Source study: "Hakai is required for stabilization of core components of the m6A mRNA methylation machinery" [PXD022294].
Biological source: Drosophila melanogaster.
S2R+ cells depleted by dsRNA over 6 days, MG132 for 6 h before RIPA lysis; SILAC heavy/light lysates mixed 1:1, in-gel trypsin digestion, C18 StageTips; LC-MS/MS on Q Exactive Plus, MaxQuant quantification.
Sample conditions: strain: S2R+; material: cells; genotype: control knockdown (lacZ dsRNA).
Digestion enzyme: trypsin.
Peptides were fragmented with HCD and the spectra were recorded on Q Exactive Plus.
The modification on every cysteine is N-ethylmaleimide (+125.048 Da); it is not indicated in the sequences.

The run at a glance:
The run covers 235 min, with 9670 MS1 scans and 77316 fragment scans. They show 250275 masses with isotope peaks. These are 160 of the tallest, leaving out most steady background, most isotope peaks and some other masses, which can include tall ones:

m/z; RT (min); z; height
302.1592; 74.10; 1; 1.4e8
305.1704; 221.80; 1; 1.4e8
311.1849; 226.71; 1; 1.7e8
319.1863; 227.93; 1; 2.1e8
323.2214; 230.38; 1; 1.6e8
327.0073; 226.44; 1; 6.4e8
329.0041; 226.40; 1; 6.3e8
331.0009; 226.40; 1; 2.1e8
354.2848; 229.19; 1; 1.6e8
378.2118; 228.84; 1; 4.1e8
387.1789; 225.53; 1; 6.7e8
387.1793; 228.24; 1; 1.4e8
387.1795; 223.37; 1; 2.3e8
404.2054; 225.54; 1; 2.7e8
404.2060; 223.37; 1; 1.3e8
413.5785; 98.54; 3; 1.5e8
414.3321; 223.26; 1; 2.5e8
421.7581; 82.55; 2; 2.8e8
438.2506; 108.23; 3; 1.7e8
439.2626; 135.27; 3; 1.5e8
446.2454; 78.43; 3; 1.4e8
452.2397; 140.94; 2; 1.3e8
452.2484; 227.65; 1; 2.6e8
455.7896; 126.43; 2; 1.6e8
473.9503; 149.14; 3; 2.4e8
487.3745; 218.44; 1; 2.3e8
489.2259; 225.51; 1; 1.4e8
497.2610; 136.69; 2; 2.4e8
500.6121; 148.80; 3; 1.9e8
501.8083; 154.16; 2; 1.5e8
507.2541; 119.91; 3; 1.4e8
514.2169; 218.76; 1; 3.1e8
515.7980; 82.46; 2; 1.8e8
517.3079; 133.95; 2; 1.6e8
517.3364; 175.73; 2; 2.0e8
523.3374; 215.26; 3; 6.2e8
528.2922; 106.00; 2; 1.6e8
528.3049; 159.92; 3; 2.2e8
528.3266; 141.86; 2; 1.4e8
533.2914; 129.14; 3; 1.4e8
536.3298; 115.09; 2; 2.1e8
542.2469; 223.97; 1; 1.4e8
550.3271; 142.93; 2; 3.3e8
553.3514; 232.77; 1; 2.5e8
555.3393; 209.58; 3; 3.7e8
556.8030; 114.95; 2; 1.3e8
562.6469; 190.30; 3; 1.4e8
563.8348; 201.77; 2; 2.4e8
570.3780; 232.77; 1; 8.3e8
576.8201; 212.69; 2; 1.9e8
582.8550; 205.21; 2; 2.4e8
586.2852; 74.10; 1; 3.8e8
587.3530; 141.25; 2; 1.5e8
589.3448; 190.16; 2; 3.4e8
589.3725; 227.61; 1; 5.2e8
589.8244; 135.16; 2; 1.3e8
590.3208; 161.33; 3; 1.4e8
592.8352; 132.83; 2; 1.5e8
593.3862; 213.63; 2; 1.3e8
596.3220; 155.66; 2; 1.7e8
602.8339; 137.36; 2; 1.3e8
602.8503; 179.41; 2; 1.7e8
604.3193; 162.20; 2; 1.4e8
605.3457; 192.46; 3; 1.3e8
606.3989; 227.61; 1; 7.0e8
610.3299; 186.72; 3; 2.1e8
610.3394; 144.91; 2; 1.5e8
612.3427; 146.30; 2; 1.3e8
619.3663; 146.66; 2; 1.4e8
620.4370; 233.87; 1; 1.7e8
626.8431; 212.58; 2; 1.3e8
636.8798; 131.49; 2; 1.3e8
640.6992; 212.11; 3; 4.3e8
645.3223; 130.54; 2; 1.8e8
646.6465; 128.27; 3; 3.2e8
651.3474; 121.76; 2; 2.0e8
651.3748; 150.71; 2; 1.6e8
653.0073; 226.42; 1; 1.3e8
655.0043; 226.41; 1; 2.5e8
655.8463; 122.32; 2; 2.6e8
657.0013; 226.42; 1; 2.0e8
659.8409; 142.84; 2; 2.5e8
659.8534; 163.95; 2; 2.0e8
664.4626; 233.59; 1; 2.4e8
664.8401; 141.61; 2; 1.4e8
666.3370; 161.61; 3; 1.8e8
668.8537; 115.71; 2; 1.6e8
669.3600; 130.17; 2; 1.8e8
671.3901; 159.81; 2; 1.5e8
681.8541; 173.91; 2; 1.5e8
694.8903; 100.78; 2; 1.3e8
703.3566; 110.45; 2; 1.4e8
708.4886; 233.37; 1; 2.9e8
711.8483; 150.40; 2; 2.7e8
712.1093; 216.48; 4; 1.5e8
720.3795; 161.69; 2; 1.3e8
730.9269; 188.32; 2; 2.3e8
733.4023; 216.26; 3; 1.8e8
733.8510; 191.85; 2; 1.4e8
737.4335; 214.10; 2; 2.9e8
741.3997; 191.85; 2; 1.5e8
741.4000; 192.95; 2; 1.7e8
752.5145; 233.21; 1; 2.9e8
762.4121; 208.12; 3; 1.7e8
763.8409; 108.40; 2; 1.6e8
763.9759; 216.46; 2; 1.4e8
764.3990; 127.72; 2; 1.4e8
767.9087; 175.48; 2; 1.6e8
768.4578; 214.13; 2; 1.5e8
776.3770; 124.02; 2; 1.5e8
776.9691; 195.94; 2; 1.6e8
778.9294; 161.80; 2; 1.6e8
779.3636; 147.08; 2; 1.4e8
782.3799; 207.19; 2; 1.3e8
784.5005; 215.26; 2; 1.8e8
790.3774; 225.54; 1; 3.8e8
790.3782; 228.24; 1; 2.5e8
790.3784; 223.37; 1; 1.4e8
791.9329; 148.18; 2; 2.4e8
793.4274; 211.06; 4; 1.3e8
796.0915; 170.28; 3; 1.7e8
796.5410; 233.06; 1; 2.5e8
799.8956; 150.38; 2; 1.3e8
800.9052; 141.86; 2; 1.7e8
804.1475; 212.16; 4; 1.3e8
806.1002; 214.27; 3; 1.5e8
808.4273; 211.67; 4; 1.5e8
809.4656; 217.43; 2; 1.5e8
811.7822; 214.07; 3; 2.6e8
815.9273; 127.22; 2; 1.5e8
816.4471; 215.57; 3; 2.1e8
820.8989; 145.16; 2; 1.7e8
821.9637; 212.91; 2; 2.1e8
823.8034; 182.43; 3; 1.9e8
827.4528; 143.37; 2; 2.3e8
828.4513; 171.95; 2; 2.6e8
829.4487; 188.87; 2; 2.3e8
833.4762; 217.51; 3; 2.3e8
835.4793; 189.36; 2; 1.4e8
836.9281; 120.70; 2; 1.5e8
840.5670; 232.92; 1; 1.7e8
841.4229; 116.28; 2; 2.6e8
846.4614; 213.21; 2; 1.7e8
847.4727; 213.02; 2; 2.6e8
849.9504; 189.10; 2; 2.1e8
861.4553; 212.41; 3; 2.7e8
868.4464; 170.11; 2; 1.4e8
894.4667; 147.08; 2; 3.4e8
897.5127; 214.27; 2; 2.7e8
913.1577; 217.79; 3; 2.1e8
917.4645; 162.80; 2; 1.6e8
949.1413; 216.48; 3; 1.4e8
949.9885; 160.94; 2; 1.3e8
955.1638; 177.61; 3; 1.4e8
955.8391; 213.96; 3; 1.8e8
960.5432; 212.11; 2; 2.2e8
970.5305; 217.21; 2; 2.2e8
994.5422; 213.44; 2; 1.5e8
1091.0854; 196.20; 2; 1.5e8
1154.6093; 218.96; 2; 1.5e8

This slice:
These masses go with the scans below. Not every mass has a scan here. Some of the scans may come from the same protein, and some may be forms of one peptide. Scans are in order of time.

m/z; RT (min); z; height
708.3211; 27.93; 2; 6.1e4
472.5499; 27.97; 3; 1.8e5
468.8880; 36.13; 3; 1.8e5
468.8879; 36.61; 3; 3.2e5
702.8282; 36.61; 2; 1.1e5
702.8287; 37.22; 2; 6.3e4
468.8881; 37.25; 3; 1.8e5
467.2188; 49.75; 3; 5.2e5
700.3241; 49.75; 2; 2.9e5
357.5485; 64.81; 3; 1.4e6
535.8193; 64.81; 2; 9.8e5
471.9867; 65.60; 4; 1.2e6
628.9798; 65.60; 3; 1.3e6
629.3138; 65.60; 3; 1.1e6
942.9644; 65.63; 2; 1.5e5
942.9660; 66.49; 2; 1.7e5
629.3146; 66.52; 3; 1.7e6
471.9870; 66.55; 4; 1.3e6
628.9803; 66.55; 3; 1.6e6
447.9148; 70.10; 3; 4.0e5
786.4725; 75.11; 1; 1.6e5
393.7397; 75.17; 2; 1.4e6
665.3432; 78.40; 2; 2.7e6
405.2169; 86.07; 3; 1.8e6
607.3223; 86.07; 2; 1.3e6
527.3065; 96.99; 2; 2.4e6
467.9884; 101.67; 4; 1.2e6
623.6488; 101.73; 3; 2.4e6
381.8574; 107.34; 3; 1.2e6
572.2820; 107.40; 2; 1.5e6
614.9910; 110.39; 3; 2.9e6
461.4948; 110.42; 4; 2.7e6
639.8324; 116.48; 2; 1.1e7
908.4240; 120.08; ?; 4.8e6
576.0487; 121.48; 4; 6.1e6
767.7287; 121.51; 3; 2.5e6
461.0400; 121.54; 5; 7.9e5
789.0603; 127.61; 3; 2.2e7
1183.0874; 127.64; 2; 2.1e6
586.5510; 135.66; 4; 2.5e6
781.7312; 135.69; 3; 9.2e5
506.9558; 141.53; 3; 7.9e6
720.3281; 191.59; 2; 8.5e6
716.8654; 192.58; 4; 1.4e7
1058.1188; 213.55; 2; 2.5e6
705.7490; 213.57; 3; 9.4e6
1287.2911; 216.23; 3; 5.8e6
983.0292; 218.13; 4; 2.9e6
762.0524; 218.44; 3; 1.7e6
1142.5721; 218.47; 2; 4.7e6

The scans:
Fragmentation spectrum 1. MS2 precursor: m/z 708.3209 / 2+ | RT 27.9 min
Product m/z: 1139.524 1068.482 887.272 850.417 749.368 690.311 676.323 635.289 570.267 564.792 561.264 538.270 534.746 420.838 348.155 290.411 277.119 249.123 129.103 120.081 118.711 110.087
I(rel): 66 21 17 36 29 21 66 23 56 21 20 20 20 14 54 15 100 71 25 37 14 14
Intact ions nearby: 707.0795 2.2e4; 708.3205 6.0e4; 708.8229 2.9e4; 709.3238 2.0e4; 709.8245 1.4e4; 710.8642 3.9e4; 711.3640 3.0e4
Peak identities: 277.119 is b2; 249.123 is a2; 676.323 is p-CH4SO^2; 1139.524 is y10; 570.267 is y10^2; 348.155 is b3; 120.081 is imm F; 850.417 is y7; 749.368 is y6; 129.103 is y1-H2O; 690.311 is b7-CH4SO; 1068.482 is y9; 534.746 is y9^2; 561.264 is y10-H2O^2; 538.270 is y10-CH4SO^2
Possible peptides:
  FEAAM(+15.99)TSEEKEK (90%)
From: Intermembrane lipid transfer protein Vps13 (Vps13, A1Z713)

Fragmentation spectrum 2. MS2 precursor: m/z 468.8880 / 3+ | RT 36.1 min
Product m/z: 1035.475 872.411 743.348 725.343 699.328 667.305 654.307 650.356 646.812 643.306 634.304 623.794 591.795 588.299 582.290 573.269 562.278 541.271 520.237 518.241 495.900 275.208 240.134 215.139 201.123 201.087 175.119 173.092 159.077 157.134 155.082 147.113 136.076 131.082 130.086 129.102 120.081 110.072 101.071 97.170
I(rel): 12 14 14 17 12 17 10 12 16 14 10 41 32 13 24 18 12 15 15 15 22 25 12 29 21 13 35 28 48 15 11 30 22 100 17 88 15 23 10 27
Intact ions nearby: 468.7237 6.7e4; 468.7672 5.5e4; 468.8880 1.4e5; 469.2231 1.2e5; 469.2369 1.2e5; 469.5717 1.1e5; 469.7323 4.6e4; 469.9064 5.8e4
Peak identities: 131.082 is a2; 129.102 is y1-H2O; 159.077 is b2; 623.794 is y10^2; 591.795 is y10-CH4SO^2; 147.113 is y1; 275.208 is y2; 136.076 is imm Y; 573.269 is y9^2; 130.086 is y1-NH3; 541.271 is y9-CH4SO^2; 650.356 is y5; 101.071 is imm Q
Possible peptides:
  SATGM(+15.99)QYM(+15.99)IDKK (90%)
From: Intermembrane lipid transfer protein Vps13 (Vps13, A1Z713)

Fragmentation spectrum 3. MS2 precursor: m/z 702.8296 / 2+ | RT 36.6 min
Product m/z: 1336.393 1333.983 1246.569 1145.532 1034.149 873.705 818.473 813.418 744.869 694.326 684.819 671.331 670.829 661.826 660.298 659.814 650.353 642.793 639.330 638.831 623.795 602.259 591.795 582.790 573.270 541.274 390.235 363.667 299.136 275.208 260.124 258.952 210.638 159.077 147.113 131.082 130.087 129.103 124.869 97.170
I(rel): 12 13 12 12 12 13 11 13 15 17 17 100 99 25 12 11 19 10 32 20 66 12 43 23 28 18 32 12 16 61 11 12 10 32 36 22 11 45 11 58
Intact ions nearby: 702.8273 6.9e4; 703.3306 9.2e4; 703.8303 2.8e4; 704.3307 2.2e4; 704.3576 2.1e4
Same neutral mass as scan 2, in a different charge state and at about the same time. The peaks in common include that scan's b2, y1, y2, y5, y9^2 and y10^2.
Peak identities: 671.331 is p-CH4SO^2+i; 670.829 is p-CH4SO^2; 623.795 is y10^2; 275.208 is y2; 129.103 is y1-H2O; 591.795 is y10-CH4SO^2; 147.113 is y1; 159.077 is b2; 390.235 is y3; 573.270 is y9^2; 131.082 is a2; 650.353 is y5; 541.274 is y9-CH4SO^2; 299.136 is b4-H2O; 813.418 is y6; 1145.532 is y9; 260.124 is b3; 130.087 is y1-NH3
Possible peptides:
  SATGM(+15.99)QYM(+15.99)IDKK (99%)
From: Intermembrane lipid transfer protein Vps13 (Vps13, A1Z713)

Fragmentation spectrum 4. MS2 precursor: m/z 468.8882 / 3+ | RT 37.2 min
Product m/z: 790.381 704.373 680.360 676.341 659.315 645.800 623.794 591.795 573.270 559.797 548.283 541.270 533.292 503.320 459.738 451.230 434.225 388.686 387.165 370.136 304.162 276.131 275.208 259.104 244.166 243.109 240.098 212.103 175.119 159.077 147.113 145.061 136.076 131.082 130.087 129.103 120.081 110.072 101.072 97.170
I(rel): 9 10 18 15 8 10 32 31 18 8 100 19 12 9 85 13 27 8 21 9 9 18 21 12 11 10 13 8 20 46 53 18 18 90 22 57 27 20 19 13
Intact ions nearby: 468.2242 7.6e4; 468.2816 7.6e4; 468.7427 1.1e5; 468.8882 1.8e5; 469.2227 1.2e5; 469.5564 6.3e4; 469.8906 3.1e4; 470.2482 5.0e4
Same precursor as scan 2. Shared peaks include scan 2's b2, y1, y2, y9^2 and y10^2.
Peak identities: 131.082 is a2; 129.103 is y1-H2O; 147.113 is y1; 159.077 is b2; 623.794 is y10^2; 591.795 is y10-CH4SO^2; 130.087 is y1-NH3; 275.208 is y2; 541.270 is y9-CH4SO^2; 101.072 is imm Q; 136.076 is imm Y; 573.270 is y9^2; 503.320 is y4; 659.315 is y11^2
Possible peptides:
  SATGM(+15.99)QYM(+15.99)IDKK (99%)
From: Intermembrane lipid transfer protein Vps13 (Vps13, A1Z713)
Probable second peptide in the scan: SGNQPFER (2+), giving 145.061 is b2; 175.119 is y1; 259.104 is b3; 304.162 is y2; 387.165 is b4; 451.230 is y3; 548.283 is y4; 676.341 is y5; 790.381 is y6

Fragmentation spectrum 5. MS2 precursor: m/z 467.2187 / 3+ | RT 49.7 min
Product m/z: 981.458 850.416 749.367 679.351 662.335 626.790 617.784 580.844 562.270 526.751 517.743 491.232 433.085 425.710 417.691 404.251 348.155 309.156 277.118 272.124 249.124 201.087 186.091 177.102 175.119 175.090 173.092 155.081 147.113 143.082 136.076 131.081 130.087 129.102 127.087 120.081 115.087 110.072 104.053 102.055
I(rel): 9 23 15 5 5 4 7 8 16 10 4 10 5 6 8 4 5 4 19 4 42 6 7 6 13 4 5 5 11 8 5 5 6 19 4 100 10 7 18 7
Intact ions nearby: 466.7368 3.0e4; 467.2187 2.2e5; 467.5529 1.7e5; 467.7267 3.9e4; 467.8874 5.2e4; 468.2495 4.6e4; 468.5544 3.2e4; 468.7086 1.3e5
Relative to scan 1, the neutral mass is about 15.99 Da lighter. The peaks in common include that scan's b2, b3, y6 and y7. Moved by the same mass, divided by the ion's charge: scan 1's y9^2 to 526.751, y10^2 to 562.270.
Peak identities: 120.081 is imm F; 249.124 is a2; 850.416 is y7; 129.102 is y1-H2O; 277.118 is b2; 104.053 is imm M; 562.270 is y10^2; 749.367 is y6; 147.113 is y1; 491.232 is y8^2; 115.087 is int. AA-CO; 526.751 is y9^2; 981.458 is y8; 143.082 is int. AA; 617.784 is y11-H2O^2; 102.055 is imm E; 425.710 is y7^2; 201.087 is int. EA; 130.087 is y1-NH3; 662.335 is y5; 173.092 is int. EA-CO; 348.155 is b3; 626.790 is y11^2; 272.124 is int. EAA; 404.251 is y3; 517.743 is y9-H2O^2
Possible peptides:
  FEAAMTSEEKEK (99%)
From: Intermembrane lipid transfer protein Vps13 (Vps13, A1Z713)

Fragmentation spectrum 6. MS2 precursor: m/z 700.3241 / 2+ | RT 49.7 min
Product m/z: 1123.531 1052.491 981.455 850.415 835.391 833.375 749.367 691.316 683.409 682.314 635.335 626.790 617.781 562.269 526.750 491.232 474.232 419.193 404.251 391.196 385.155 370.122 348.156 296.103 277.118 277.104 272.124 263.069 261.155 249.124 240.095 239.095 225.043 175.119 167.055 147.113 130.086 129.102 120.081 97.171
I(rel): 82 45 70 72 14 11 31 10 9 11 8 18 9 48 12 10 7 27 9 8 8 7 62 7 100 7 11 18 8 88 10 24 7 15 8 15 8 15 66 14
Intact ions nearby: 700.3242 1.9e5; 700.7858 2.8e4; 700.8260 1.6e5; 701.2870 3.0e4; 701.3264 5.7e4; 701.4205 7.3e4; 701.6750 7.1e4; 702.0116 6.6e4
The same neutral mass as scan 5, in a different charge state and at about the same time. Recurring here: scan 5's y3, y6, y7, y8, y8^2, y9^2, y10^2 and y11^2.
Peak identities: 277.118 is b2; 249.124 is a2; 1123.531 is y10; 850.415 is y7; 981.455 is y8; 120.081 is imm F; 348.156 is b3; 562.269 is y10^2; 1052.491 is y9; 749.367 is y6; 419.193 is b4; 626.790 is y11^2; 147.113 is y1; 129.102 is y1-H2O; 526.750 is y9^2; 272.124 is int. EAA; 691.316 is p-H2O^2; 491.232 is y8^2; 404.251 is y3; 617.781 is y11-H2O^2; 391.196 is a4; 130.086 is y1-NH3
Possible peptides:
  FEAAMTSEEKEK (99%)
From: Intermembrane lipid transfer protein Vps13 (Vps13, A1Z713)

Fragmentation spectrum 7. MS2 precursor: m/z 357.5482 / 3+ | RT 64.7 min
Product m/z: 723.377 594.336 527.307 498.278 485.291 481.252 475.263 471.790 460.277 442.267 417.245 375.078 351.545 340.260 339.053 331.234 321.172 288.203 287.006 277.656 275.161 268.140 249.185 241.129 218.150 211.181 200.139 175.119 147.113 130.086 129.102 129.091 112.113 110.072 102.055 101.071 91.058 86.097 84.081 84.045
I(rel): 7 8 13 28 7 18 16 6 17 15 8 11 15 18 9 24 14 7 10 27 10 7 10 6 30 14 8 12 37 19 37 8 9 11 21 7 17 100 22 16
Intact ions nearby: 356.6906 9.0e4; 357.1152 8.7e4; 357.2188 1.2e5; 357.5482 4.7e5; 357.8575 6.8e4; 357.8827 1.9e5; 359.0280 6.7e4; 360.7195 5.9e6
Peak identities: 86.097 is imm L/I; 129.102 is y1-H2O; 147.113 is y1; 218.150 is y2; 498.278 is b4; 331.234 is y3; 84.081 is imm K-NH3; 102.055 is imm E; 130.086 is y1-NH3; 481.252 is b4-NH3; 460.277 is y4; 84.045 is imm E-H2O; 351.545 is p-H2O^3; 442.267 is y4-H2O; 200.139 is y2-H2O; 594.336 is b5-NH3; 268.140 is b2-NH3; 101.071 is a1; 723.377 is b6-NH3; 471.790 is y8^2; 241.129 is b4-NH3^2
Possible peptides:
  QRVNIEIAK (99%)
From: Intermembrane lipid transfer protein Vps13 (Vps13, A1Z713)

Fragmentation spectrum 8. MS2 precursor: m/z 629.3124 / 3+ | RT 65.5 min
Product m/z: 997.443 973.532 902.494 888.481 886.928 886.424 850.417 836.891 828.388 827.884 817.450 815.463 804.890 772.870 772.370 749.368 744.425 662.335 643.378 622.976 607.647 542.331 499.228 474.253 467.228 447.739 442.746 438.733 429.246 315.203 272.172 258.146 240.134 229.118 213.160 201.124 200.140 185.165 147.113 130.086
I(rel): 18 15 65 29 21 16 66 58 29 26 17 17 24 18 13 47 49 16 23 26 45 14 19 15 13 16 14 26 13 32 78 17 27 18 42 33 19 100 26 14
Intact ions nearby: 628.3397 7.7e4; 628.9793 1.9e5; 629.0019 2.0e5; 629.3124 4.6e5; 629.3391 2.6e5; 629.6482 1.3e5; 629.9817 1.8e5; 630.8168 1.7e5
Peak identities: 185.165 is a2; 850.417 is y7; 836.891 is y14^2; 749.368 is y6; 607.647 is p-CH4SO^3; 213.160 is b2; 201.124 is int. VE-CO; 888.481 is b8; 828.388 is y14-H2O^2+i; 622.976 is p-H2O^3; 147.113 is y1; 827.884 is y14-H2O^2; 804.890 is y14-CH4SO^2; 886.928 is y15^2+i; 499.228 is y8^2; 229.118 is int. VE; 772.870 is y13^2+i; 997.443 is y8; 258.146 is y2-H2O; 817.450 is b7; 662.335 is y5; 886.424 is y15^2; 130.086 is y1-NH3; 772.370 is y13^2; 467.228 is y8-CH4SO^2
Possible peptides:
  LVEKFEAAM(+15.99)TSEEKEK as its M+1 isotope (99%)
From: Intermembrane lipid transfer protein Vps13 (Vps13, A1Z713)

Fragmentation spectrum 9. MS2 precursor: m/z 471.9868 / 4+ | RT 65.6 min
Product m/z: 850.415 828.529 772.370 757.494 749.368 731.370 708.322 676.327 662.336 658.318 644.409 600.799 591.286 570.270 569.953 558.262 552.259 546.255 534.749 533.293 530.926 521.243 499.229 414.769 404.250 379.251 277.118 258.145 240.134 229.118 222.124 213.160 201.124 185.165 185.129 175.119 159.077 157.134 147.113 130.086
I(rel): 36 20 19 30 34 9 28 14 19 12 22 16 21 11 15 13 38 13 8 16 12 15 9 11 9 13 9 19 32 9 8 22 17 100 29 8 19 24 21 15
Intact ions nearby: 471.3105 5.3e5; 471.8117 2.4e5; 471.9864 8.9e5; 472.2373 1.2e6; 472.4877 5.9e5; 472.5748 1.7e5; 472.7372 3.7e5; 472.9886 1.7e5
Compared with scan 1, the neutral mass is about 469.29 Da heavier. The peaks in common include scan 1's y6, y7, y9^2 and y10^2.
Peak identities: 185.165 is a2; 850.415 is y7; 749.368 is y6; 708.322 is y12^2; 213.160 is b2; 147.113 is y1; 591.286 is y15^3; 258.145 is y2-H2O; 772.370 is y13^2; 662.336 is y5; 201.124 is int. VE-CO; 533.293 is y4; 130.086 is y1-NH3; 676.327 is y12-CH4SO^2; 558.262 is y14^3; 570.270 is y10^2; 229.118 is int. VE; 404.250 is y3; 277.118 is int. FE; 499.229 is y8^2; 534.749 is y9^2
Possible peptides:
  LVEKFEAAM(+15.99)TSEEKEK (99%)
From: Intermembrane lipid transfer protein Vps13 (Vps13, A1Z713)

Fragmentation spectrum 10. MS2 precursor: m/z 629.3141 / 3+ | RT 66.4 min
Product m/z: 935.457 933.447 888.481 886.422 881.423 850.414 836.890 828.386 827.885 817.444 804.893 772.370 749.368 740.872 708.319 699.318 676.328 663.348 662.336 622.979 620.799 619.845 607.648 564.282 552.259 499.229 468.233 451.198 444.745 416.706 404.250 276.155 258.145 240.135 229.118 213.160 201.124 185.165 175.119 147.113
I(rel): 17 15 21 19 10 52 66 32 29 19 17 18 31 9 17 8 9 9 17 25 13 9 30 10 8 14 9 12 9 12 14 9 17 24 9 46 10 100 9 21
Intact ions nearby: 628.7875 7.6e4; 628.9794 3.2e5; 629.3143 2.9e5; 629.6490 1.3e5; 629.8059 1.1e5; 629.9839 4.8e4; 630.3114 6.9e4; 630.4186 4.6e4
Peak identities: 185.165 is a2; 836.890 is y14^2; 850.414 is y7; 213.160 is b2; 828.386 is y14-H2O^2+i; 749.368 is y6; 607.648 is p-CH4SO^3; 827.885 is y14-H2O^2; 622.979 is p-H2O^3; 888.481 is b8; 147.113 is y1; 886.422 is y15^2; 817.444 is b7; 772.370 is y13^2; 662.336 is y5; 708.319 is y12^2; 804.893 is y14-CH4SO^2; 258.145 is y2-H2O; 933.447 is y8-CH4SO; 499.229 is y8^2; 404.250 is y3; 416.706 is y7-H2O^2; 201.124 is int. VE-CO; 276.155 is y2; 444.745 is b8^2; 229.118 is int. VE; 699.318 is y12-H2O^2
Possible peptides:
  LVEKFEAAM(+15.99)TSEEKEK as its M+1 isotope (99%)
From: Intermembrane lipid transfer protein Vps13 (Vps13, A1Z713)

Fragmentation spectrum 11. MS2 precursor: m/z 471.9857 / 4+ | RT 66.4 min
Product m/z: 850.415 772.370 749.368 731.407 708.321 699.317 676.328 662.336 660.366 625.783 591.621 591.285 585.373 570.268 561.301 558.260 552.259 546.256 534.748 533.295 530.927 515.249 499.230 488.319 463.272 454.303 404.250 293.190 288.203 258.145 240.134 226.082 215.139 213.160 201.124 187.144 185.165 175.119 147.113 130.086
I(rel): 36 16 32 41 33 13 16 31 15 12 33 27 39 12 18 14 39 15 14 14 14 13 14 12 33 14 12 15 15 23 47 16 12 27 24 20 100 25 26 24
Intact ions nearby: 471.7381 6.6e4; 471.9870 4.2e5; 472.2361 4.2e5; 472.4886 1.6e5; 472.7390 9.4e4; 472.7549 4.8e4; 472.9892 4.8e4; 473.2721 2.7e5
Same precursor as scan 9. Shared peaks include that scan's y7, y8^2, y9^2, y10^2, y12^2, y13^2, y14^3 and y15^3.
Peak identities: 185.165 is a2; 850.415 is y7; 708.321 is y12^2; 591.621 is y15^3+i; 749.368 is y6; 662.336 is y5; 213.160 is b2; 591.285 is y15^3; 147.113 is y1; 130.086 is y1-NH3; 258.145 is y2-H2O; 772.370 is y13^2; 676.328 is y12-CH4SO^2; 533.295 is y4; 499.230 is y8^2; 558.260 is y14^3; 534.748 is y9^2; 515.249 is y13^3; 699.317 is y12-H2O^2; 570.268 is y10^2; 404.250 is y3; 625.783 is y11-H2O^2
Possible peptides:
  LVEKFEAAM(+15.99)TSEEKEK (99%)
From: Intermembrane lipid transfer protein Vps13 (Vps13, A1Z713)

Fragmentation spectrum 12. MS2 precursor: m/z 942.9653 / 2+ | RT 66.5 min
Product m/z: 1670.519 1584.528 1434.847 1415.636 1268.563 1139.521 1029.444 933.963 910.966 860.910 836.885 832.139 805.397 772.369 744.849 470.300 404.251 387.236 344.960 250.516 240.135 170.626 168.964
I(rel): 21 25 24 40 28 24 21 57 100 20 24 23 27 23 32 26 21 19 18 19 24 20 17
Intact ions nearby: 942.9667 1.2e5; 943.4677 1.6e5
Peak identities: 910.966 is p-CH4SO^2; 933.963 is p-H2O^2; 1415.636 is y12; 1268.563 is y11; 805.397 is b14^2; 470.300 is b4; 1139.521 is y10; 836.885 is y14^2; 772.369 is y13^2; 404.251 is y3; 860.910 is b15-H2O^2
Possible peptides:
  LVEKFEAAM(+15.99)TSEEKEK (90%)
From: Intermembrane lipid transfer protein Vps13 (Vps13, A1Z713)

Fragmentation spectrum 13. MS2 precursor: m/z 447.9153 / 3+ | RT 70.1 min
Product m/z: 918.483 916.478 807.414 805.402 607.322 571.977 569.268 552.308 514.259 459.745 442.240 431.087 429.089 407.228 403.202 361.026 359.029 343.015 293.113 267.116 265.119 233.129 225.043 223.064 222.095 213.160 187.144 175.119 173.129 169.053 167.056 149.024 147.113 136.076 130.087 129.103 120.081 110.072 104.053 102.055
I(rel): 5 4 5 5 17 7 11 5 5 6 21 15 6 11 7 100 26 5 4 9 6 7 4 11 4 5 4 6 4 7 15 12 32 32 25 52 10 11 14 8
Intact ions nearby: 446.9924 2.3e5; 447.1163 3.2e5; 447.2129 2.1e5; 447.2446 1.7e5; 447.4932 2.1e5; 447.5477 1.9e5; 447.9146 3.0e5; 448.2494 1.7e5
Peak identities: 129.103 is y1-H2O; 136.076 is imm Y; 147.113 is y1; 130.087 is y1-NH3; 442.240 is p-NH3^3; 607.322 is y9^2; 407.228 is y3; 403.202 is b6-NH3^2; 459.745 is b7-NH3^2; 805.402 is b6-NH3; 918.483 is b7-NH3
Possible peptides:
  KYRPYNIPYK (90%)
From: Intermembrane lipid transfer protein Vps13 (Vps13, A1Z713)

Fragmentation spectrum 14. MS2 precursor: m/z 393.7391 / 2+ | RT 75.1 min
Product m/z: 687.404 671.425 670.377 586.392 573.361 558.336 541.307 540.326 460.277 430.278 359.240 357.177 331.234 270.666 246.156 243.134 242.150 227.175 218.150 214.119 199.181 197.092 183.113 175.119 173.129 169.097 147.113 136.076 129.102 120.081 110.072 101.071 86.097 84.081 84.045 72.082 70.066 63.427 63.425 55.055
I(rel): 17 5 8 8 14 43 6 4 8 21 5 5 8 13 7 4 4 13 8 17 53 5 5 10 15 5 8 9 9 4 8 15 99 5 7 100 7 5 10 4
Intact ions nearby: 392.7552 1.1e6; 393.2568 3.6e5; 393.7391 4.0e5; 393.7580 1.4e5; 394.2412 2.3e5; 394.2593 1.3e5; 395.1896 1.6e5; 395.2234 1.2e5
Relative to scan 7, the neutral mass is about 284.16 Da lighter. Recurring here: scan 7's y1, y2, y3 and y4. Moved by the same mass: scan 7's b4 to 214.119 (b2 here).
Peak identities: 72.082 is imm V; 86.097 is imm L/I; 214.119 is b2; 687.404 is y6; 573.361 is y5; 129.102 is y1-H2O; 147.113 is y1; 460.277 is y4; 218.150 is y2; 331.234 is y3; 670.377 is y6-NH3; 84.045 is imm E-H2O; 84.081 is imm K-NH3; 357.177 is int. NIE; 197.092 is b2-NH3; 243.134 is int. IE
Possible peptides:
  VNIEIAK (99%)
From: Intermembrane lipid transfer protein Vps13 (Vps13, A1Z713)
Probable second peptide in the scan: LLQAIAR (2+), giving 175.119 is y1; 227.175 is b2; 246.156 is y2; 359.240 is y3; 430.278 is y4; 558.336 is y5; 671.425 is y6

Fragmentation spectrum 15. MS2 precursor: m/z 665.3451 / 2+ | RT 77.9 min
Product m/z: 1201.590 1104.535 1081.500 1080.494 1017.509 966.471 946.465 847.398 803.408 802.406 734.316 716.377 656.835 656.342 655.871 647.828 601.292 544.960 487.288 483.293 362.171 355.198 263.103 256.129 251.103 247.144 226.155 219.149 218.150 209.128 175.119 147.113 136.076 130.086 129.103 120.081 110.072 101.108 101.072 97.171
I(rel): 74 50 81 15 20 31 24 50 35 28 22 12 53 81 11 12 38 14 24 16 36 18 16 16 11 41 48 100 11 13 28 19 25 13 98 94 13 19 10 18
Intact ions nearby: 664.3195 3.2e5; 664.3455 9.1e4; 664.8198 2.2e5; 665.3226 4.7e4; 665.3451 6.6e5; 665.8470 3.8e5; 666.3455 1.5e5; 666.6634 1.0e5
Peak identities: 656.342 is p-H2O^2; 1201.590 is y10; 656.835 is p-NH3^2; 1104.535 is y9; 847.398 is y6; 226.155 is b2; 601.292 is y10^2; 175.119 is y1; 946.465 is y7; 734.316 is y5; 1017.509 is y8; 101.108 is a1; 355.198 is int. PSAV; 483.293 is b5; 256.129 is int. PSA; 209.128 is b2-NH3
Possible peptides:
  KPSAVLTETCR (99%)
From: Intermembrane lipid transfer protein Vps13 (Vps13, A1Z713)
Probable second peptide in the scan: VFDYSNNPTAAK (2+), giving 147.113 is y1; 218.150 is y2; 247.144 is b2; 362.171 is b3; 487.288 is y5; 802.406 is y8; 1080.494 is y10

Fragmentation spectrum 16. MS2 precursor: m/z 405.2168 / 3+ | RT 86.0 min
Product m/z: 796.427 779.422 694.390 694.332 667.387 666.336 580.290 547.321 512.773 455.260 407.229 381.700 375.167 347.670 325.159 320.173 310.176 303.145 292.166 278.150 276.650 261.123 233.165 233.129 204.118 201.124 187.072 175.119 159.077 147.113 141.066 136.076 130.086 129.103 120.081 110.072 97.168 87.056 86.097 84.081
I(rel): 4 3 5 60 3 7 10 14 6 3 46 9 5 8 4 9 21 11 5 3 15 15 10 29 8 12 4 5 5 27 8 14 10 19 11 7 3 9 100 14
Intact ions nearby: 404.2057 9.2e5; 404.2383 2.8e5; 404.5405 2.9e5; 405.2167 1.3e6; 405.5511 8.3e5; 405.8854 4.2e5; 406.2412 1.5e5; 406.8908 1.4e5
Peak identities: 86.097 is imm L/I; 694.332 is b5; 407.229 is y3; 233.129 is int. PY-CO; 147.113 is y1; 310.176 is y2; 129.103 is y1-H2O; 261.123 is int. PY; 136.076 is imm Y; 84.081 is imm K-NH3; 303.145 is b2-NH3; 580.290 is b4; 130.086 is y1-NH3; 320.173 is b2; 87.056 is imm N; 347.670 is b5^2; 204.118 is y3^2; 666.336 is a5; 292.166 is y2-H2O; 375.167 is int. PYN
Possible peptides:
  YRPYNIPYK (99%)
From: Intermembrane lipid transfer protein Vps13 (Vps13, A1Z713)

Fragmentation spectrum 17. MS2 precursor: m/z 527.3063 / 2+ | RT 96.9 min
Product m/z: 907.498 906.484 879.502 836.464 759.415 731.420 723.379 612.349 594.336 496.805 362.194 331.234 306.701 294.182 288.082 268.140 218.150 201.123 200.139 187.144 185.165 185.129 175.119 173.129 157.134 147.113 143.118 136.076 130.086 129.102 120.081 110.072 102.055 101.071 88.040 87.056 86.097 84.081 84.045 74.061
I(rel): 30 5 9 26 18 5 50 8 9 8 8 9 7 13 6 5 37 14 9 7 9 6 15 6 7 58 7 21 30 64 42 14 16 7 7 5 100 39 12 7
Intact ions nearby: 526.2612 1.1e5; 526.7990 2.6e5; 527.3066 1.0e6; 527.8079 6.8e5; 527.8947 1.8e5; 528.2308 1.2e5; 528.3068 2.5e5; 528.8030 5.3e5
Compared with scan 7, this peptide measures about 17.02 Da lighter. Recurring here: scan 7's y1, y2 and y3.
Peak identities: 86.097 is imm L/I; 129.102 is y1-H2O; 147.113 is y1; 723.379 is b6; 84.081 is imm K-NH3; 218.150 is y2; 130.086 is y1-NH3; 907.498 is b8; 836.464 is b7; 102.055 is imm E; 201.123 is y2-NH3; 84.045 is a1; 594.336 is b5; 200.139 is y2-H2O; 331.234 is y3; 879.502 is a8; 362.194 is b6^2; 101.071 is imm Q; 157.134 is int. IA-CO; 185.129 is int. IA; 87.056 is imm N; 268.140 is b2
Possible peptides:
  (-17.03)-QRVNIEIAK (99%)
From: Intermembrane lipid transfer protein Vps13 (Vps13, A1Z713)

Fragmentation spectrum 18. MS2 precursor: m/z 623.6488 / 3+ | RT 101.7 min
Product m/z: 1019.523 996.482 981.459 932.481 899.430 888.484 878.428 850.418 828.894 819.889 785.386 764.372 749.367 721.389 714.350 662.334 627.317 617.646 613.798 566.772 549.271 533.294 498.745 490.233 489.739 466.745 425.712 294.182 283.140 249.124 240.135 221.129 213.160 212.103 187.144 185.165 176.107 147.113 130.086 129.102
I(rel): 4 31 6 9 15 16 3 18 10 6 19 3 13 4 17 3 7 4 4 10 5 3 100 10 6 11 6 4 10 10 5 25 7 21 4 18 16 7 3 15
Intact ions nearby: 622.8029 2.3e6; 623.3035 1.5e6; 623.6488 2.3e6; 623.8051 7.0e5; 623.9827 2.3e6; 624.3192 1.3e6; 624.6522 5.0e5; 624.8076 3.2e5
Relative to scan 11, this peptide measures about 15.99 Da lighter. The peaks in common include scan 11's b2, y1, y4, y5, y6 and y7. Shifted by that mass, divided by the ion's charge: that scan's y13^2 to 764.372.
Peak identities: 185.165 is a2; 850.418 is y7; 888.484 is b8; 129.102 is y1-H2O; 749.367 is y6; 828.894 is y14^2; 147.113 is y1; 213.160 is b2; 981.459 is y8; 425.712 is y7^2; 819.889 is y14-H2O^2; 617.646 is p-H2O^3; 1019.523 is b9; 878.428 is y15^2; 764.372 is y13^2; 533.294 is y4; 130.086 is y1-NH3; 662.334 is y5
Possible peptides:
  LVEKFEAAMTSEEKEK (99%)
From: Intermembrane lipid transfer protein Vps13 (Vps13, A1Z713)

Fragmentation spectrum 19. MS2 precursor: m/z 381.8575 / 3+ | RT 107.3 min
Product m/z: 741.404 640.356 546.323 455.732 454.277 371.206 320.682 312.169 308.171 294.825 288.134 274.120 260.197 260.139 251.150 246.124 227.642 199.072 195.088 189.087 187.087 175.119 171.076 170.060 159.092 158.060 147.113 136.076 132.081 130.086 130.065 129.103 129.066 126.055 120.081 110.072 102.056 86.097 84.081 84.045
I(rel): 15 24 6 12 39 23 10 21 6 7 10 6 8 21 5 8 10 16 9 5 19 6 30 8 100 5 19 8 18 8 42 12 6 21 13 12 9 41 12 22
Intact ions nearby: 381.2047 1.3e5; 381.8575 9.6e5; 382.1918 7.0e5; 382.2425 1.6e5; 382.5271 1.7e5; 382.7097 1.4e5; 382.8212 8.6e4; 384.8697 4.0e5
Peak identities: 159.092 is imm W; 86.097 is imm L/I; 454.277 is y4; 640.356 is y5; 371.206 is y6^2; 84.045 is imm E-H2O; 312.169 is y5-NH3^2; 260.139 is int. WT-CO; 147.113 is y1; 199.072 is b2-H2O; 741.404 is y6; 129.103 is y1-H2O; 455.732 is y7-NH3^2; 110.072 is imm H; 84.081 is imm K-NH3; 227.642 is y4^2; 288.134 is int. WT; 320.682 is y5^2; 195.088 is int. GH; 102.056 is a1; 130.086 is y1-NH3; 260.197 is y2; 246.124 is int. SW-CO; 308.171 is int. GHI; 274.120 is int. SW; 251.150 is int. HI; 189.087 is a2
Possible peptides:
  ESWTWGHIK (99%)
From: Intermembrane lipid transfer protein Vps13 (Vps13, A1Z713)

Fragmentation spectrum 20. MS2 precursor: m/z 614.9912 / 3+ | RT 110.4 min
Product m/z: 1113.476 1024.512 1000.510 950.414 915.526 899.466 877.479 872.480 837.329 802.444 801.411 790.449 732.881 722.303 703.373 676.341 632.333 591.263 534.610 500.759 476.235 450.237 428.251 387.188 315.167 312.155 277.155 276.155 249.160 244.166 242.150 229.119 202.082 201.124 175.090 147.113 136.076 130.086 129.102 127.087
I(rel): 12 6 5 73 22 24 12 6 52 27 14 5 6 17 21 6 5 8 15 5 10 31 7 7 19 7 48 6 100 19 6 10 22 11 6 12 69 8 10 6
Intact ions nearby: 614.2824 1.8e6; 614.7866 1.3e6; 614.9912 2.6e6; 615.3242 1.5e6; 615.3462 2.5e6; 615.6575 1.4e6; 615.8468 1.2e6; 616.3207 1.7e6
Peak identities: 534.610 is y14^3; 801.411 is y14^2; 147.113 is y1; 129.102 is y1-H2O; 130.086 is y1-NH3; 732.881 is y13^2; 676.341 is y12^2; 242.150 is b2
Possible peptides:
  LQHLFSAGEDKDEILK (90%)
From: Intermembrane lipid transfer protein Vps13 (Vps13, A1Z713)
Probable second peptide in the scan: LYIDMDAEEK (2+), giving 276.155 is y2; 277.155 is b2; 476.235 is y4; 591.263 is y5; 722.303 is y6; 837.329 is y7; 950.414 is y8; 1113.476 is y9

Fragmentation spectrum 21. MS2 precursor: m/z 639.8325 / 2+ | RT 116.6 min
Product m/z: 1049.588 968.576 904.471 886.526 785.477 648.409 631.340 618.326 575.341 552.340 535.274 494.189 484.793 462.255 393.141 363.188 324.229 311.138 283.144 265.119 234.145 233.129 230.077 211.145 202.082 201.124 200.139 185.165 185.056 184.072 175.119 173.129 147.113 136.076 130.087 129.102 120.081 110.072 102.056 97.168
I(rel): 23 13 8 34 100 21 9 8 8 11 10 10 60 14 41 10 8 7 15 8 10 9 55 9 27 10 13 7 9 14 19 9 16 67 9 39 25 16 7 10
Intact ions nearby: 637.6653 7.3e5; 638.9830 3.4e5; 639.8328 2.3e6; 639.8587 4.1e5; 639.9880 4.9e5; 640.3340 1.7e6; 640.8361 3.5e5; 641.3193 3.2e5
Peak identities: 785.477 is y7; 136.076 is imm Y; 230.077 is b2; 393.141 is b3; 129.102 is y1-H2O; 886.526 is y8; 202.082 is a2; 1049.588 is y9; 147.113 is y1; 462.255 is y4; 552.340 is int. PLLVE; 363.188 is y3; 494.189 is b4; 234.145 is y2; 211.145 is int. PL; 130.087 is y1-NH3; 324.229 is int. PLL; 575.341 is y5; 265.119 is int. YT; 102.056 is imm E
Possible peptides:
  NDYTPLLVESK (99%)
From: Intermembrane lipid transfer protein Vps13 (Vps13, A1Z713)

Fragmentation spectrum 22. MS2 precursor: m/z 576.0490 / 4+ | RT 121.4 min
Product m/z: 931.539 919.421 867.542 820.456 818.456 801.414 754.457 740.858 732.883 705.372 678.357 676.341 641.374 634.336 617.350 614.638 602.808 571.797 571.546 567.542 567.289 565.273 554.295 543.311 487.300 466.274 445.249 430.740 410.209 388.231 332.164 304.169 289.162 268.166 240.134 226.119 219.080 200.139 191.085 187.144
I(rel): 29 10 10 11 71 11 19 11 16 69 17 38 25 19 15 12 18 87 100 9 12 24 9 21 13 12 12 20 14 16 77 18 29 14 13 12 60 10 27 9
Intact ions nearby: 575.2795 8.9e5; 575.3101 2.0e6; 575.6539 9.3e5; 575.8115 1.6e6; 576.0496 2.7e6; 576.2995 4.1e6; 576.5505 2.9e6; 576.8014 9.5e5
Relative to scan 20, this peptide measures about 458.22 Da heavier. Shared peaks include that scan's y12^2, y13^2 and y14^2.
Peak identities: 571.546 is p-H2O^4; 571.797 is p-NH3^4; 676.341 is y12^2; 430.740 is y7^2; 602.808 is y11^2; 732.883 is y13^2; 617.350 is y5; 410.209 is b7-H2O^2; 801.414 is y14^2; 187.144 is y3^2; 554.295 is b5-H2O
Possible peptides:
  ESNKLQHLFSAGEDKDEILK (90%)
From: Intermembrane lipid transfer protein Vps13 (Vps13, A1Z713)

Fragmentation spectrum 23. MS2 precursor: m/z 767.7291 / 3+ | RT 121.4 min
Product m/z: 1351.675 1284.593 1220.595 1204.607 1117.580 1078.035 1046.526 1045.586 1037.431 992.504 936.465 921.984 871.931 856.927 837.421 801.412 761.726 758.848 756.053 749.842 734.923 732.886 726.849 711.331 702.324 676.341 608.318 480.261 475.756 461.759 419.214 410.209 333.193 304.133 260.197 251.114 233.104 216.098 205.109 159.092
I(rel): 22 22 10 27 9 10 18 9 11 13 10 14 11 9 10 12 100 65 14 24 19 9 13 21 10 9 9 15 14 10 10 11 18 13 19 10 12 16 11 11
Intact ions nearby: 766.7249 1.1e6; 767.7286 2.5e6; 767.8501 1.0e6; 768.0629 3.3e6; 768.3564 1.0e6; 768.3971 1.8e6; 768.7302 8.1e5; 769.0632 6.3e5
Same neutral mass as scan 22, in a different charge state and at about the same time. Recurring here: that scan's y12^2, y13^2 and y14^2.
Peak identities: 761.726 is p-H2O^3; 1204.607 is y11; 1351.675 is y12; 260.197 is y2; 216.098 is int. SAG; 921.984 is y16^2; 475.756 is b8^2; 801.412 is y14^2; 410.209 is b7-H2O^2; 419.214 is b7^2; 837.421 is b7; 1078.035 is b19^2; 1117.580 is y10; 732.886 is y13^2; 856.927 is y15-NH3^2; 676.341 is y12^2
Possible peptides:
  ESNKLQHLFSAGEDKDEILK (90%)
From: Intermembrane lipid transfer protein Vps13 (Vps13, A1Z713)

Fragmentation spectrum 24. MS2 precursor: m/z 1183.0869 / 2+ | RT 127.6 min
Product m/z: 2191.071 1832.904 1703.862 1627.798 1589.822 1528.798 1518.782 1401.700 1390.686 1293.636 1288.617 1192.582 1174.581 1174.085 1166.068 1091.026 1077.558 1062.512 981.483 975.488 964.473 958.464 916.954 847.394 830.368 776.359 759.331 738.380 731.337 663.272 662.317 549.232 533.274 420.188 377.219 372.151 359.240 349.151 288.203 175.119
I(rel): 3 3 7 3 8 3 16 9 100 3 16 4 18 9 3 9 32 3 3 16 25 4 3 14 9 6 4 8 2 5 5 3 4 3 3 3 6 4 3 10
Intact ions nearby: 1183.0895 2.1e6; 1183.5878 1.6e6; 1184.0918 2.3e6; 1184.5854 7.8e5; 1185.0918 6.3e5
Peak identities: 1390.686 is y12; 1077.558 is y9; 964.473 is y8; 1174.581 is p-NH3^2; 1288.617 is b12; 1518.782 is y13; 975.488 is b9; 847.394 is b8; 175.119 is y1; 830.368 is b8-NH3; 1401.700 is b13; 1174.085 is p-H2O^2; 1091.026 is y19^2; 738.380 is y6; 1589.822 is y14; 1703.862 is y15; 776.359 is b7; 359.240 is y3; 662.317 is b6; 759.331 is b7-NH3; 958.464 is b9-NH3; 1192.582 is y10; 533.274 is b5; 349.151 is int. GYQ; 1832.904 is y16; 916.954 is y16^2; 2191.071 is b20; 1293.636 is y11; 288.203 is y2; 1062.512 is y18^2; 1627.798 is b15; 372.151 is int. QEN
Possible peptides:
  AIGYQENAKPTDLPESYEAIR (99%)
From: Intermembrane lipid transfer protein Vps13 (Vps13, A1Z713)

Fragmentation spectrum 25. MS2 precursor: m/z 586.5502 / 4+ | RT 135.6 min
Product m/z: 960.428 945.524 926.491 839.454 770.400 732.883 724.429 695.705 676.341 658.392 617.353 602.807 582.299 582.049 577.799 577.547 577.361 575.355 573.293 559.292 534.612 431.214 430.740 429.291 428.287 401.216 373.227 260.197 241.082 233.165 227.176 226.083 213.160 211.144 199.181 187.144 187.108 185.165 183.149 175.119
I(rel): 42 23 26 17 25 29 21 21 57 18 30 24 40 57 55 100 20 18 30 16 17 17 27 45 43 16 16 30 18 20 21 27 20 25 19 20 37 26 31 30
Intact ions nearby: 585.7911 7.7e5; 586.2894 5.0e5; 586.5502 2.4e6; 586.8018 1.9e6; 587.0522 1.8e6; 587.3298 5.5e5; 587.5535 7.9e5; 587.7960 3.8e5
Compared with scan 22, the neutral mass is about 42.00 Da heavier. The peaks in common include scan 22's y3^2, y5, y7^2, y11^2, y12^2 and y13^2.
Peak identities: 676.341 is y12^2; 582.049 is p-H2O^4; 582.299 is p-NH3^4; 260.197 is y2; 617.353 is y5; 732.883 is y13^2; 430.740 is y7^2; 602.807 is y11^2; 695.705 is y18^3; 187.144 is y3^2; 241.082 is b2-H2O; 431.214 is b7-H2O^2; 534.612 is y14^3; 373.227 is y6^2; 559.292 is y10^2
Possible peptides:
  (+42.01)-ESNKLQHLFSAGEDKDEILK (90%)
From: Intermembrane lipid transfer protein Vps13 (Vps13, A1Z713)

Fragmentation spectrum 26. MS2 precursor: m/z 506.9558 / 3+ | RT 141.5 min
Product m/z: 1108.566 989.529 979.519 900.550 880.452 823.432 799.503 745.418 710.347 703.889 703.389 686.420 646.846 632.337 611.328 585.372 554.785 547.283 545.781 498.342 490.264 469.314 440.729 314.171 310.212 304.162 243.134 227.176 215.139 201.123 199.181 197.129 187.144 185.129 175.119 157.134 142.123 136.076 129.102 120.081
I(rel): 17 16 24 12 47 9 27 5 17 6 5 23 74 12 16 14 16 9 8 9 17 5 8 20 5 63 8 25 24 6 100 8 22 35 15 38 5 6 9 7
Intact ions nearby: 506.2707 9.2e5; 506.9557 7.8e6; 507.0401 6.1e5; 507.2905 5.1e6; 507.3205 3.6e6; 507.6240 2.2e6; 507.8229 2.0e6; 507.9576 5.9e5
Peak identities: 199.181 is a2; 646.846 is y11^2; 304.162 is y2; 880.452 is y7; 157.134 is int. IA-CO; 185.129 is int. IA; 227.176 is b2; 215.139 is int. LE-CO; 979.519 is y8; 314.171 is int. ALE; 710.347 is y5; 1108.566 is y9; 490.264 is y8^2; 554.785 is y9^2; 611.328 is y10^2; 175.119 is y1; 823.432 is y6; 547.283 is y4; 440.729 is y7^2; 243.134 is int. LE; 545.781 is y9-H2O^2; 136.076 is imm Y; 703.889 is y12^2+i; 703.389 is y12^2
Possible peptides:
  LIALEVGLYKDER (99%)
From: Intermembrane lipid transfer protein Vps13 (Vps13, A1Z713)

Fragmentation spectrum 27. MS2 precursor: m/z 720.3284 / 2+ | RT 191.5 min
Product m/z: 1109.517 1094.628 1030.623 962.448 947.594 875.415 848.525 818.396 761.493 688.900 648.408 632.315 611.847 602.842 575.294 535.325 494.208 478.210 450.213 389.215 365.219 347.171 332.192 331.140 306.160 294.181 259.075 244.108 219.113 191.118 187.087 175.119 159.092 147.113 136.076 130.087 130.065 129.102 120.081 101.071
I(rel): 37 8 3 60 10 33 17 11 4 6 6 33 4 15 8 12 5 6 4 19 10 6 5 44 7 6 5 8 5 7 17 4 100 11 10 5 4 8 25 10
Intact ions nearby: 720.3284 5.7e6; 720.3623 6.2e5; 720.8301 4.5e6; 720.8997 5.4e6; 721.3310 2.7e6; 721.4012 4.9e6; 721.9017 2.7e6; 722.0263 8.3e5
Peak identities: 159.092 is imm W; 962.448 is y10; 331.140 is b3; 1109.517 is y11; 875.415 is y9; 632.315 is y7; 120.081 is imm F; 389.215 is y5; 147.113 is y1; 818.396 is y8; 129.102 is y1-H2O; 244.108 is int. GW; 575.294 is y6; 478.210 is b4; 332.192 is y4; 130.087 is y1-NH3; 450.213 is a4
Possible peptides:
  SGWFSGWGWGGGAK (99%)
From: Intermembrane lipid transfer protein Vps13 (Vps13, A1Z713)
Probable second peptide in the scan: FAQM(+15.99)VSLIGIAFK (2+), giving 219.113 is b2; 294.181 is y2; 347.171 is b3; 365.219 is y3; 494.208 is b4; 535.325 is y5; 648.408 is y6; 761.493 is y7; 848.525 is y8; 947.594 is y9; 1094.628 is y10

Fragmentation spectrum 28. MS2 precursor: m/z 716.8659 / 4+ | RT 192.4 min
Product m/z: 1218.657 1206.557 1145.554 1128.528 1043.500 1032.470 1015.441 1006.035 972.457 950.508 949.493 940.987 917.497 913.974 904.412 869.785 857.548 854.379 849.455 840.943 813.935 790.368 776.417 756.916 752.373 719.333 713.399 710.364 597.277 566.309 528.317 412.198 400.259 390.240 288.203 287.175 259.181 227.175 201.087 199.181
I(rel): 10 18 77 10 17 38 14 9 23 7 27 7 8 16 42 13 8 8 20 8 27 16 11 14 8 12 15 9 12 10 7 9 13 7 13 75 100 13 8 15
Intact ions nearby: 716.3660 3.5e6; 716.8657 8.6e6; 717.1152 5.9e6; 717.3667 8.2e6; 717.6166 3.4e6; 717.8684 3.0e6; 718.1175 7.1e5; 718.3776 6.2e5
Peak identities: 813.935 is y14^2; 949.493 is y17^2; 849.455 is y15^2; 913.974 is y16^2; 713.399 is y12^2; 756.916 is y13^2; 869.785 is y23^3; 597.277 is int. PWQNA; 412.198 is int. PWQ; 710.364 is int. PWQNAL; 1006.035 is y18^2; 917.497 is y17-CH4SO^2; 840.943 is y15-NH3^2; 854.379 is b8; 940.987 is y17-NH3^2
Possible peptides:
  AGEPWQNALAEANSTEM(+15.99)HVLRPVSLK (90%)
From: Intermembrane lipid transfer protein Vps13 (Vps13, A1Z713)

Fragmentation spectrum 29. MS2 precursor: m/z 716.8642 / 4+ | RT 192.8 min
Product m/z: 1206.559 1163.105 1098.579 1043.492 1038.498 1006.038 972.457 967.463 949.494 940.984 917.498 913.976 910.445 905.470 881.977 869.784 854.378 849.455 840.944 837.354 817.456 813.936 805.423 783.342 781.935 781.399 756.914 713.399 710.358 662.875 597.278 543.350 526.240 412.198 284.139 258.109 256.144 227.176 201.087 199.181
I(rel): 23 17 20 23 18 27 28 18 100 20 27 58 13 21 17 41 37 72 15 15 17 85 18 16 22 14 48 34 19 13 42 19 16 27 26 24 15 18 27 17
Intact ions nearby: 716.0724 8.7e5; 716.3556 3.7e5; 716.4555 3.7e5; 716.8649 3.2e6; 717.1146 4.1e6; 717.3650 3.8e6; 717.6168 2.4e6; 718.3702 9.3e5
Same precursor as scan 28 and at about the same time. Recurring here: that scan's y12^2, y13^2, y14^2, y15^2, y16^2, y17^2, y18^2 and y23^3.
Peak identities: 949.494 is y17^2; 813.936 is y14^2; 849.455 is y15^2; 913.976 is y16^2; 756.914 is y13^2; 597.278 is int. PWQNA; 869.784 is y23^3; 854.378 is b8; 713.399 is y12^2; 201.087 is int. AE; 1006.038 is y18^2; 412.198 is int. PWQ; 917.498 is y17-CH4SO^2; 284.139 is int. PW; 258.109 is b3; 781.935 is y14-CH4SO^2; 905.470 is y16-NH3^2; 940.984 is y17-NH3^2; 1098.579 is y20^2; 543.350 is y5; 710.358 is int. PWQNAL; 1038.498 is b10; 805.423 is y14-NH3^2; 967.463 is b9; 817.456 is y15-CH4SO^2; 881.977 is y16-CH4SO^2; 526.240 is int. PWQN; 783.342 is b7; 840.944 is y15-NH3^2; 837.354 is b8-NH3; 256.144 is int. PW-CO; 662.875 is y11^2
Possible peptides:
  AGEPWQNALAEANSTEM(+15.99)HVLRPVSLK (90%)
From: Intermembrane lipid transfer protein Vps13 (Vps13, A1Z713)

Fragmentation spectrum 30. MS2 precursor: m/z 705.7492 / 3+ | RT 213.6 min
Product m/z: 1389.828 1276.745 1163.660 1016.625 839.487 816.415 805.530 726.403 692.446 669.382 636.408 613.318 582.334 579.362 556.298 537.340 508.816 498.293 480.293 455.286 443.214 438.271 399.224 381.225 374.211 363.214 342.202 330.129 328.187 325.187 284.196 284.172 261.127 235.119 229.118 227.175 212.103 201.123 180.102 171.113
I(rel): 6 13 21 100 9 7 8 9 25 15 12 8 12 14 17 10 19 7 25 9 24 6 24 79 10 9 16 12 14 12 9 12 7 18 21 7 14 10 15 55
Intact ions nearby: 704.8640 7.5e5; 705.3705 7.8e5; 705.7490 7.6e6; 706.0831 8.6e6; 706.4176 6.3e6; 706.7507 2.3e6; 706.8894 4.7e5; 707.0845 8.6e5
Peak identities: 1016.625 is y9; 381.225 is y3; 171.113 is b2; 692.446 is y6; 480.293 is y4; 399.224 is b4; 443.214 is int. LDVD; 229.118 is int. LD; 1163.660 is y10; 508.816 is y9^2; 235.119 is int. PH; 342.202 is int. DIL; 212.103 is int. PN; 579.362 is y5; 328.187 is int. VLD; 1276.745 is y11; 325.187 is int. PNI; 582.334 is y10^2; 330.129 is int. DVD; 636.408 is int. PNILVV; 284.172 is y2; 374.211 is int. LLM(+15.99); 201.123 is int. LD-CO; 537.340 is int. PNILV; 839.487 is b8; 284.196 is b3; 363.214 is y3-H2O; 455.286 is int. DILL; 726.403 is b7; 805.530 is y7; 613.318 is b6; 227.175 is int. IL; 498.293 is b5; 261.127 is int. LM(+15.99); 438.271 is int. PNIL; 1389.828 is y12
Possible peptides:
  AVLDVDILLM(+15.99)PNILVVPHK (99%)
From: Intermembrane lipid transfer protein Vps13 (Vps13, A1Z713)

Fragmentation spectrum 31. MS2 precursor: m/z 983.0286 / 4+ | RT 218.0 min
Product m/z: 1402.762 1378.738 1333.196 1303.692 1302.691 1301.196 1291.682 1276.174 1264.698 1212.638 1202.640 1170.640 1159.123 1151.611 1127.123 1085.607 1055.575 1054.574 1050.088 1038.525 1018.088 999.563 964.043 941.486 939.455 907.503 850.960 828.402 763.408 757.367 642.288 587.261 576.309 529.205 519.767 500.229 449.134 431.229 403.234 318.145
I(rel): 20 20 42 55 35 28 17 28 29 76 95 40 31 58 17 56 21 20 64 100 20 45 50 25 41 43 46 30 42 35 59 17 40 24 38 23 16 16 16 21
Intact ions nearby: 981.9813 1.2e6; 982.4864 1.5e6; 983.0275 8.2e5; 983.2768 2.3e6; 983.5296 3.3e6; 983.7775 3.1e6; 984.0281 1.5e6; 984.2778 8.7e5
Peak identities: 1038.525 is b9; 1202.640 is y23^2; 1050.088 is y20^2; 642.288 is b5; 1151.611 is b10; 1085.607 is y21^2; 964.043 is y18^2; 850.960 is y16^2; 999.563 is y19^2; 907.503 is y17^2; 1333.196 is y25^2; 763.408 is y7; 939.455 is b8; 576.309 is b10^2; 1170.640 is y23-CH4SO^2; 519.767 is b9^2; 1159.123 is y22^2; 1264.698 is b11; 1276.174 is y24^2; 1301.196 is y25-CH4SO^2; 529.205 is b4; 1018.088 is y20-CH4SO^2; 1378.738 is b12; 1127.123 is y22-CH4SO^2
Possible peptides:
  DFHELPSLVLLNFSM(+15.99)ATALITQRPAAEAISIIAGM(+15.99)R (90%)
From: Intermembrane lipid transfer protein Vps13 (Vps13, A1Z713)

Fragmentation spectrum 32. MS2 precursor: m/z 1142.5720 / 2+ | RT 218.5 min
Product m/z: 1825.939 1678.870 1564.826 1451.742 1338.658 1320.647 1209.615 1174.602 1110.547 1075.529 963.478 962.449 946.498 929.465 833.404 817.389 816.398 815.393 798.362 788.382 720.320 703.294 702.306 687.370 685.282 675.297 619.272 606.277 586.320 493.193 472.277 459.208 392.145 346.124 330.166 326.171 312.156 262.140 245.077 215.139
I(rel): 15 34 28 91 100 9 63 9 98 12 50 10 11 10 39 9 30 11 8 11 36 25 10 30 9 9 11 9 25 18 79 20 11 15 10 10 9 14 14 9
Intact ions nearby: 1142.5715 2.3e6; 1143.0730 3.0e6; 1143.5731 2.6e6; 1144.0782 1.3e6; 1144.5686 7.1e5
Peak identities: 1338.658 is y11; 1110.547 is y9; 1451.742 is y12; 472.277 is y4; 1209.615 is y10; 963.478 is y8; 833.404 is b7; 720.320 is b6; 1678.870 is y14; 687.370 is y6; 1564.826 is y13; 586.320 is y5; 703.294 is b6-NH3; 459.208 is b4; 493.193 is int. TDEF; 346.124 is int. TDE; 1825.939 is y15; 245.077 is int. DE; 262.140 is y2; 1075.529 is b9; 392.145 is int. DEF; 815.393 is b7-H2O; 330.166 is b3; 929.465 is b8-NH3; 326.171 is int. PLD; 702.306 is b6-H2O; 606.277 is b5; 1320.647 is y11-H2O; 215.139 is b2; 312.156 is b3-H2O; 1174.602 is b10
Possible peptides:
  ITDEFNLLEVFFETNPLDK (99%)
From: Intermembrane lipid transfer protein Vps13 (Vps13, A1Z713)

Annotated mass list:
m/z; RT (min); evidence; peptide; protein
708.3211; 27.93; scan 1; FEAAM(+15.99)TSEEKEK; Vps13
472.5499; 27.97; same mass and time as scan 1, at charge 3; FEAAM(+15.99)TSEEKEK; Vps13
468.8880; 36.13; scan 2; SATGM(+15.99)QYM(+15.99)IDKK; Vps13
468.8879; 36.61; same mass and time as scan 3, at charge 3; SATGM(+15.99)QYM(+15.99)IDKK; Vps13
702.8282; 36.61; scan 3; SATGM(+15.99)QYM(+15.99)IDKK; Vps13
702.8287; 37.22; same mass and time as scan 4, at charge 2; SATGM(+15.99)QYM(+15.99)IDKK; Vps13
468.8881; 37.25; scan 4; SATGM(+15.99)QYM(+15.99)IDKK; Vps13
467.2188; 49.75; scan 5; FEAAMTSEEKEK; Vps13
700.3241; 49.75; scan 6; FEAAMTSEEKEK; Vps13
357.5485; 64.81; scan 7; QRVNIEIAK; Vps13
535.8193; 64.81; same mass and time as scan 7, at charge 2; QRVNIEIAK; Vps13
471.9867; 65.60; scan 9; LVEKFEAAM(+15.99)TSEEKEK; Vps13
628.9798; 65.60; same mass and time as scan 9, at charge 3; LVEKFEAAM(+15.99)TSEEKEK; Vps13
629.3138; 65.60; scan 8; LVEKFEAAM(+15.99)TSEEKEK as its M+1 isotope; Vps13
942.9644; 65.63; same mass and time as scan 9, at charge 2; LVEKFEAAM(+15.99)TSEEKEK; Vps13
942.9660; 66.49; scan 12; LVEKFEAAM(+15.99)TSEEKEK; Vps13
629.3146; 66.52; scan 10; LVEKFEAAM(+15.99)TSEEKEK as its M+1 isotope; Vps13
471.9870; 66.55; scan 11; LVEKFEAAM(+15.99)TSEEKEK; Vps13
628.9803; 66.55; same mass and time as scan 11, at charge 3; LVEKFEAAM(+15.99)TSEEKEK; Vps13
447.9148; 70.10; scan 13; KYRPYNIPYK; Vps13
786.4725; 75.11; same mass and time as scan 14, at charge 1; VNIEIAK; Vps13
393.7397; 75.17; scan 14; VNIEIAK; Vps13
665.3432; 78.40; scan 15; KPSAVLTETCR; Vps13
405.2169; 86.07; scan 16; YRPYNIPYK; Vps13
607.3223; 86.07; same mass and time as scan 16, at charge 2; YRPYNIPYK; Vps13
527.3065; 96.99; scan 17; (-17.03)-QRVNIEIAK; Vps13
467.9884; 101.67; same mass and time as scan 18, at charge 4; LVEKFEAAMTSEEKEK; Vps13
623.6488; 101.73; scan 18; LVEKFEAAMTSEEKEK; Vps13
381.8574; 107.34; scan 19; ESWTWGHIK; Vps13
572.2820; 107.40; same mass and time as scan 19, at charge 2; ESWTWGHIK; Vps13
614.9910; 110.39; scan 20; LQHLFSAGEDKDEILK; Vps13
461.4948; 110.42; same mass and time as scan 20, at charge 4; LQHLFSAGEDKDEILK; Vps13
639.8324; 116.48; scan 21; NDYTPLLVESK; Vps13
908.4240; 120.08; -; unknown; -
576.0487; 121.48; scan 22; ESNKLQHLFSAGEDKDEILK; Vps13
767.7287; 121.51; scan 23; ESNKLQHLFSAGEDKDEILK; Vps13
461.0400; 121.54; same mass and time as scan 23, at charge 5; ESNKLQHLFSAGEDKDEILK; Vps13
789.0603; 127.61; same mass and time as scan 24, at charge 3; AIGYQENAKPTDLPESYEAIR; Vps13
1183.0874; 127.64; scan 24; AIGYQENAKPTDLPESYEAIR; Vps13
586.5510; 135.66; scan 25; (+42.01)-ESNKLQHLFSAGEDKDEILK; Vps13
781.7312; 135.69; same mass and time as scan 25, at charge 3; (+42.01)-ESNKLQHLFSAGEDKDEILK; Vps13
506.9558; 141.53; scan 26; LIALEVGLYKDER; Vps13
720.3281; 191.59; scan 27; SGWFSGWGWGGGAK; Vps13
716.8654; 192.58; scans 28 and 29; AGEPWQNALAEANSTEM(+15.99)HVLRPVSLK; Vps13
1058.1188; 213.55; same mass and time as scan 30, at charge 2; AVLDVDILLM(+15.99)PNILVVPHK; Vps13
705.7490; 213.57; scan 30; AVLDVDILLM(+15.99)PNILVVPHK; Vps13
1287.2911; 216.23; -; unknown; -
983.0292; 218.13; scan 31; DFHELPSLVLLNFSM(+15.99)ATALITQRPAAEAISIIAGM(+15.99)R; Vps13
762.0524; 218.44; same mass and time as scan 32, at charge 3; ITDEFNLLEVFFETNPLDK; Vps13
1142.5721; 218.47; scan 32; ITDEFNLLEVFFETNPLDK; Vps13

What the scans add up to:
- Scans 1, 2, 3, 4, 5, 6, 7, 8, 9, 10, 11, 12, 13, 14, 15, 16, 17, 18, 19, 20, 21, 22, 23, 24, 25, 26, 27, 28, 29, 30, 31 and 32: 19 peptides of Intermembrane lipid transfer protein Vps13 (Vps13, A1Z713). These scans cover residues 314-323, 347-355, 376-386, 402-410, 420-433, 443-458, 462-482, 487-499, 507-542, 552-581, 636-666, 693-712 and 736-761 of its 3321 residues.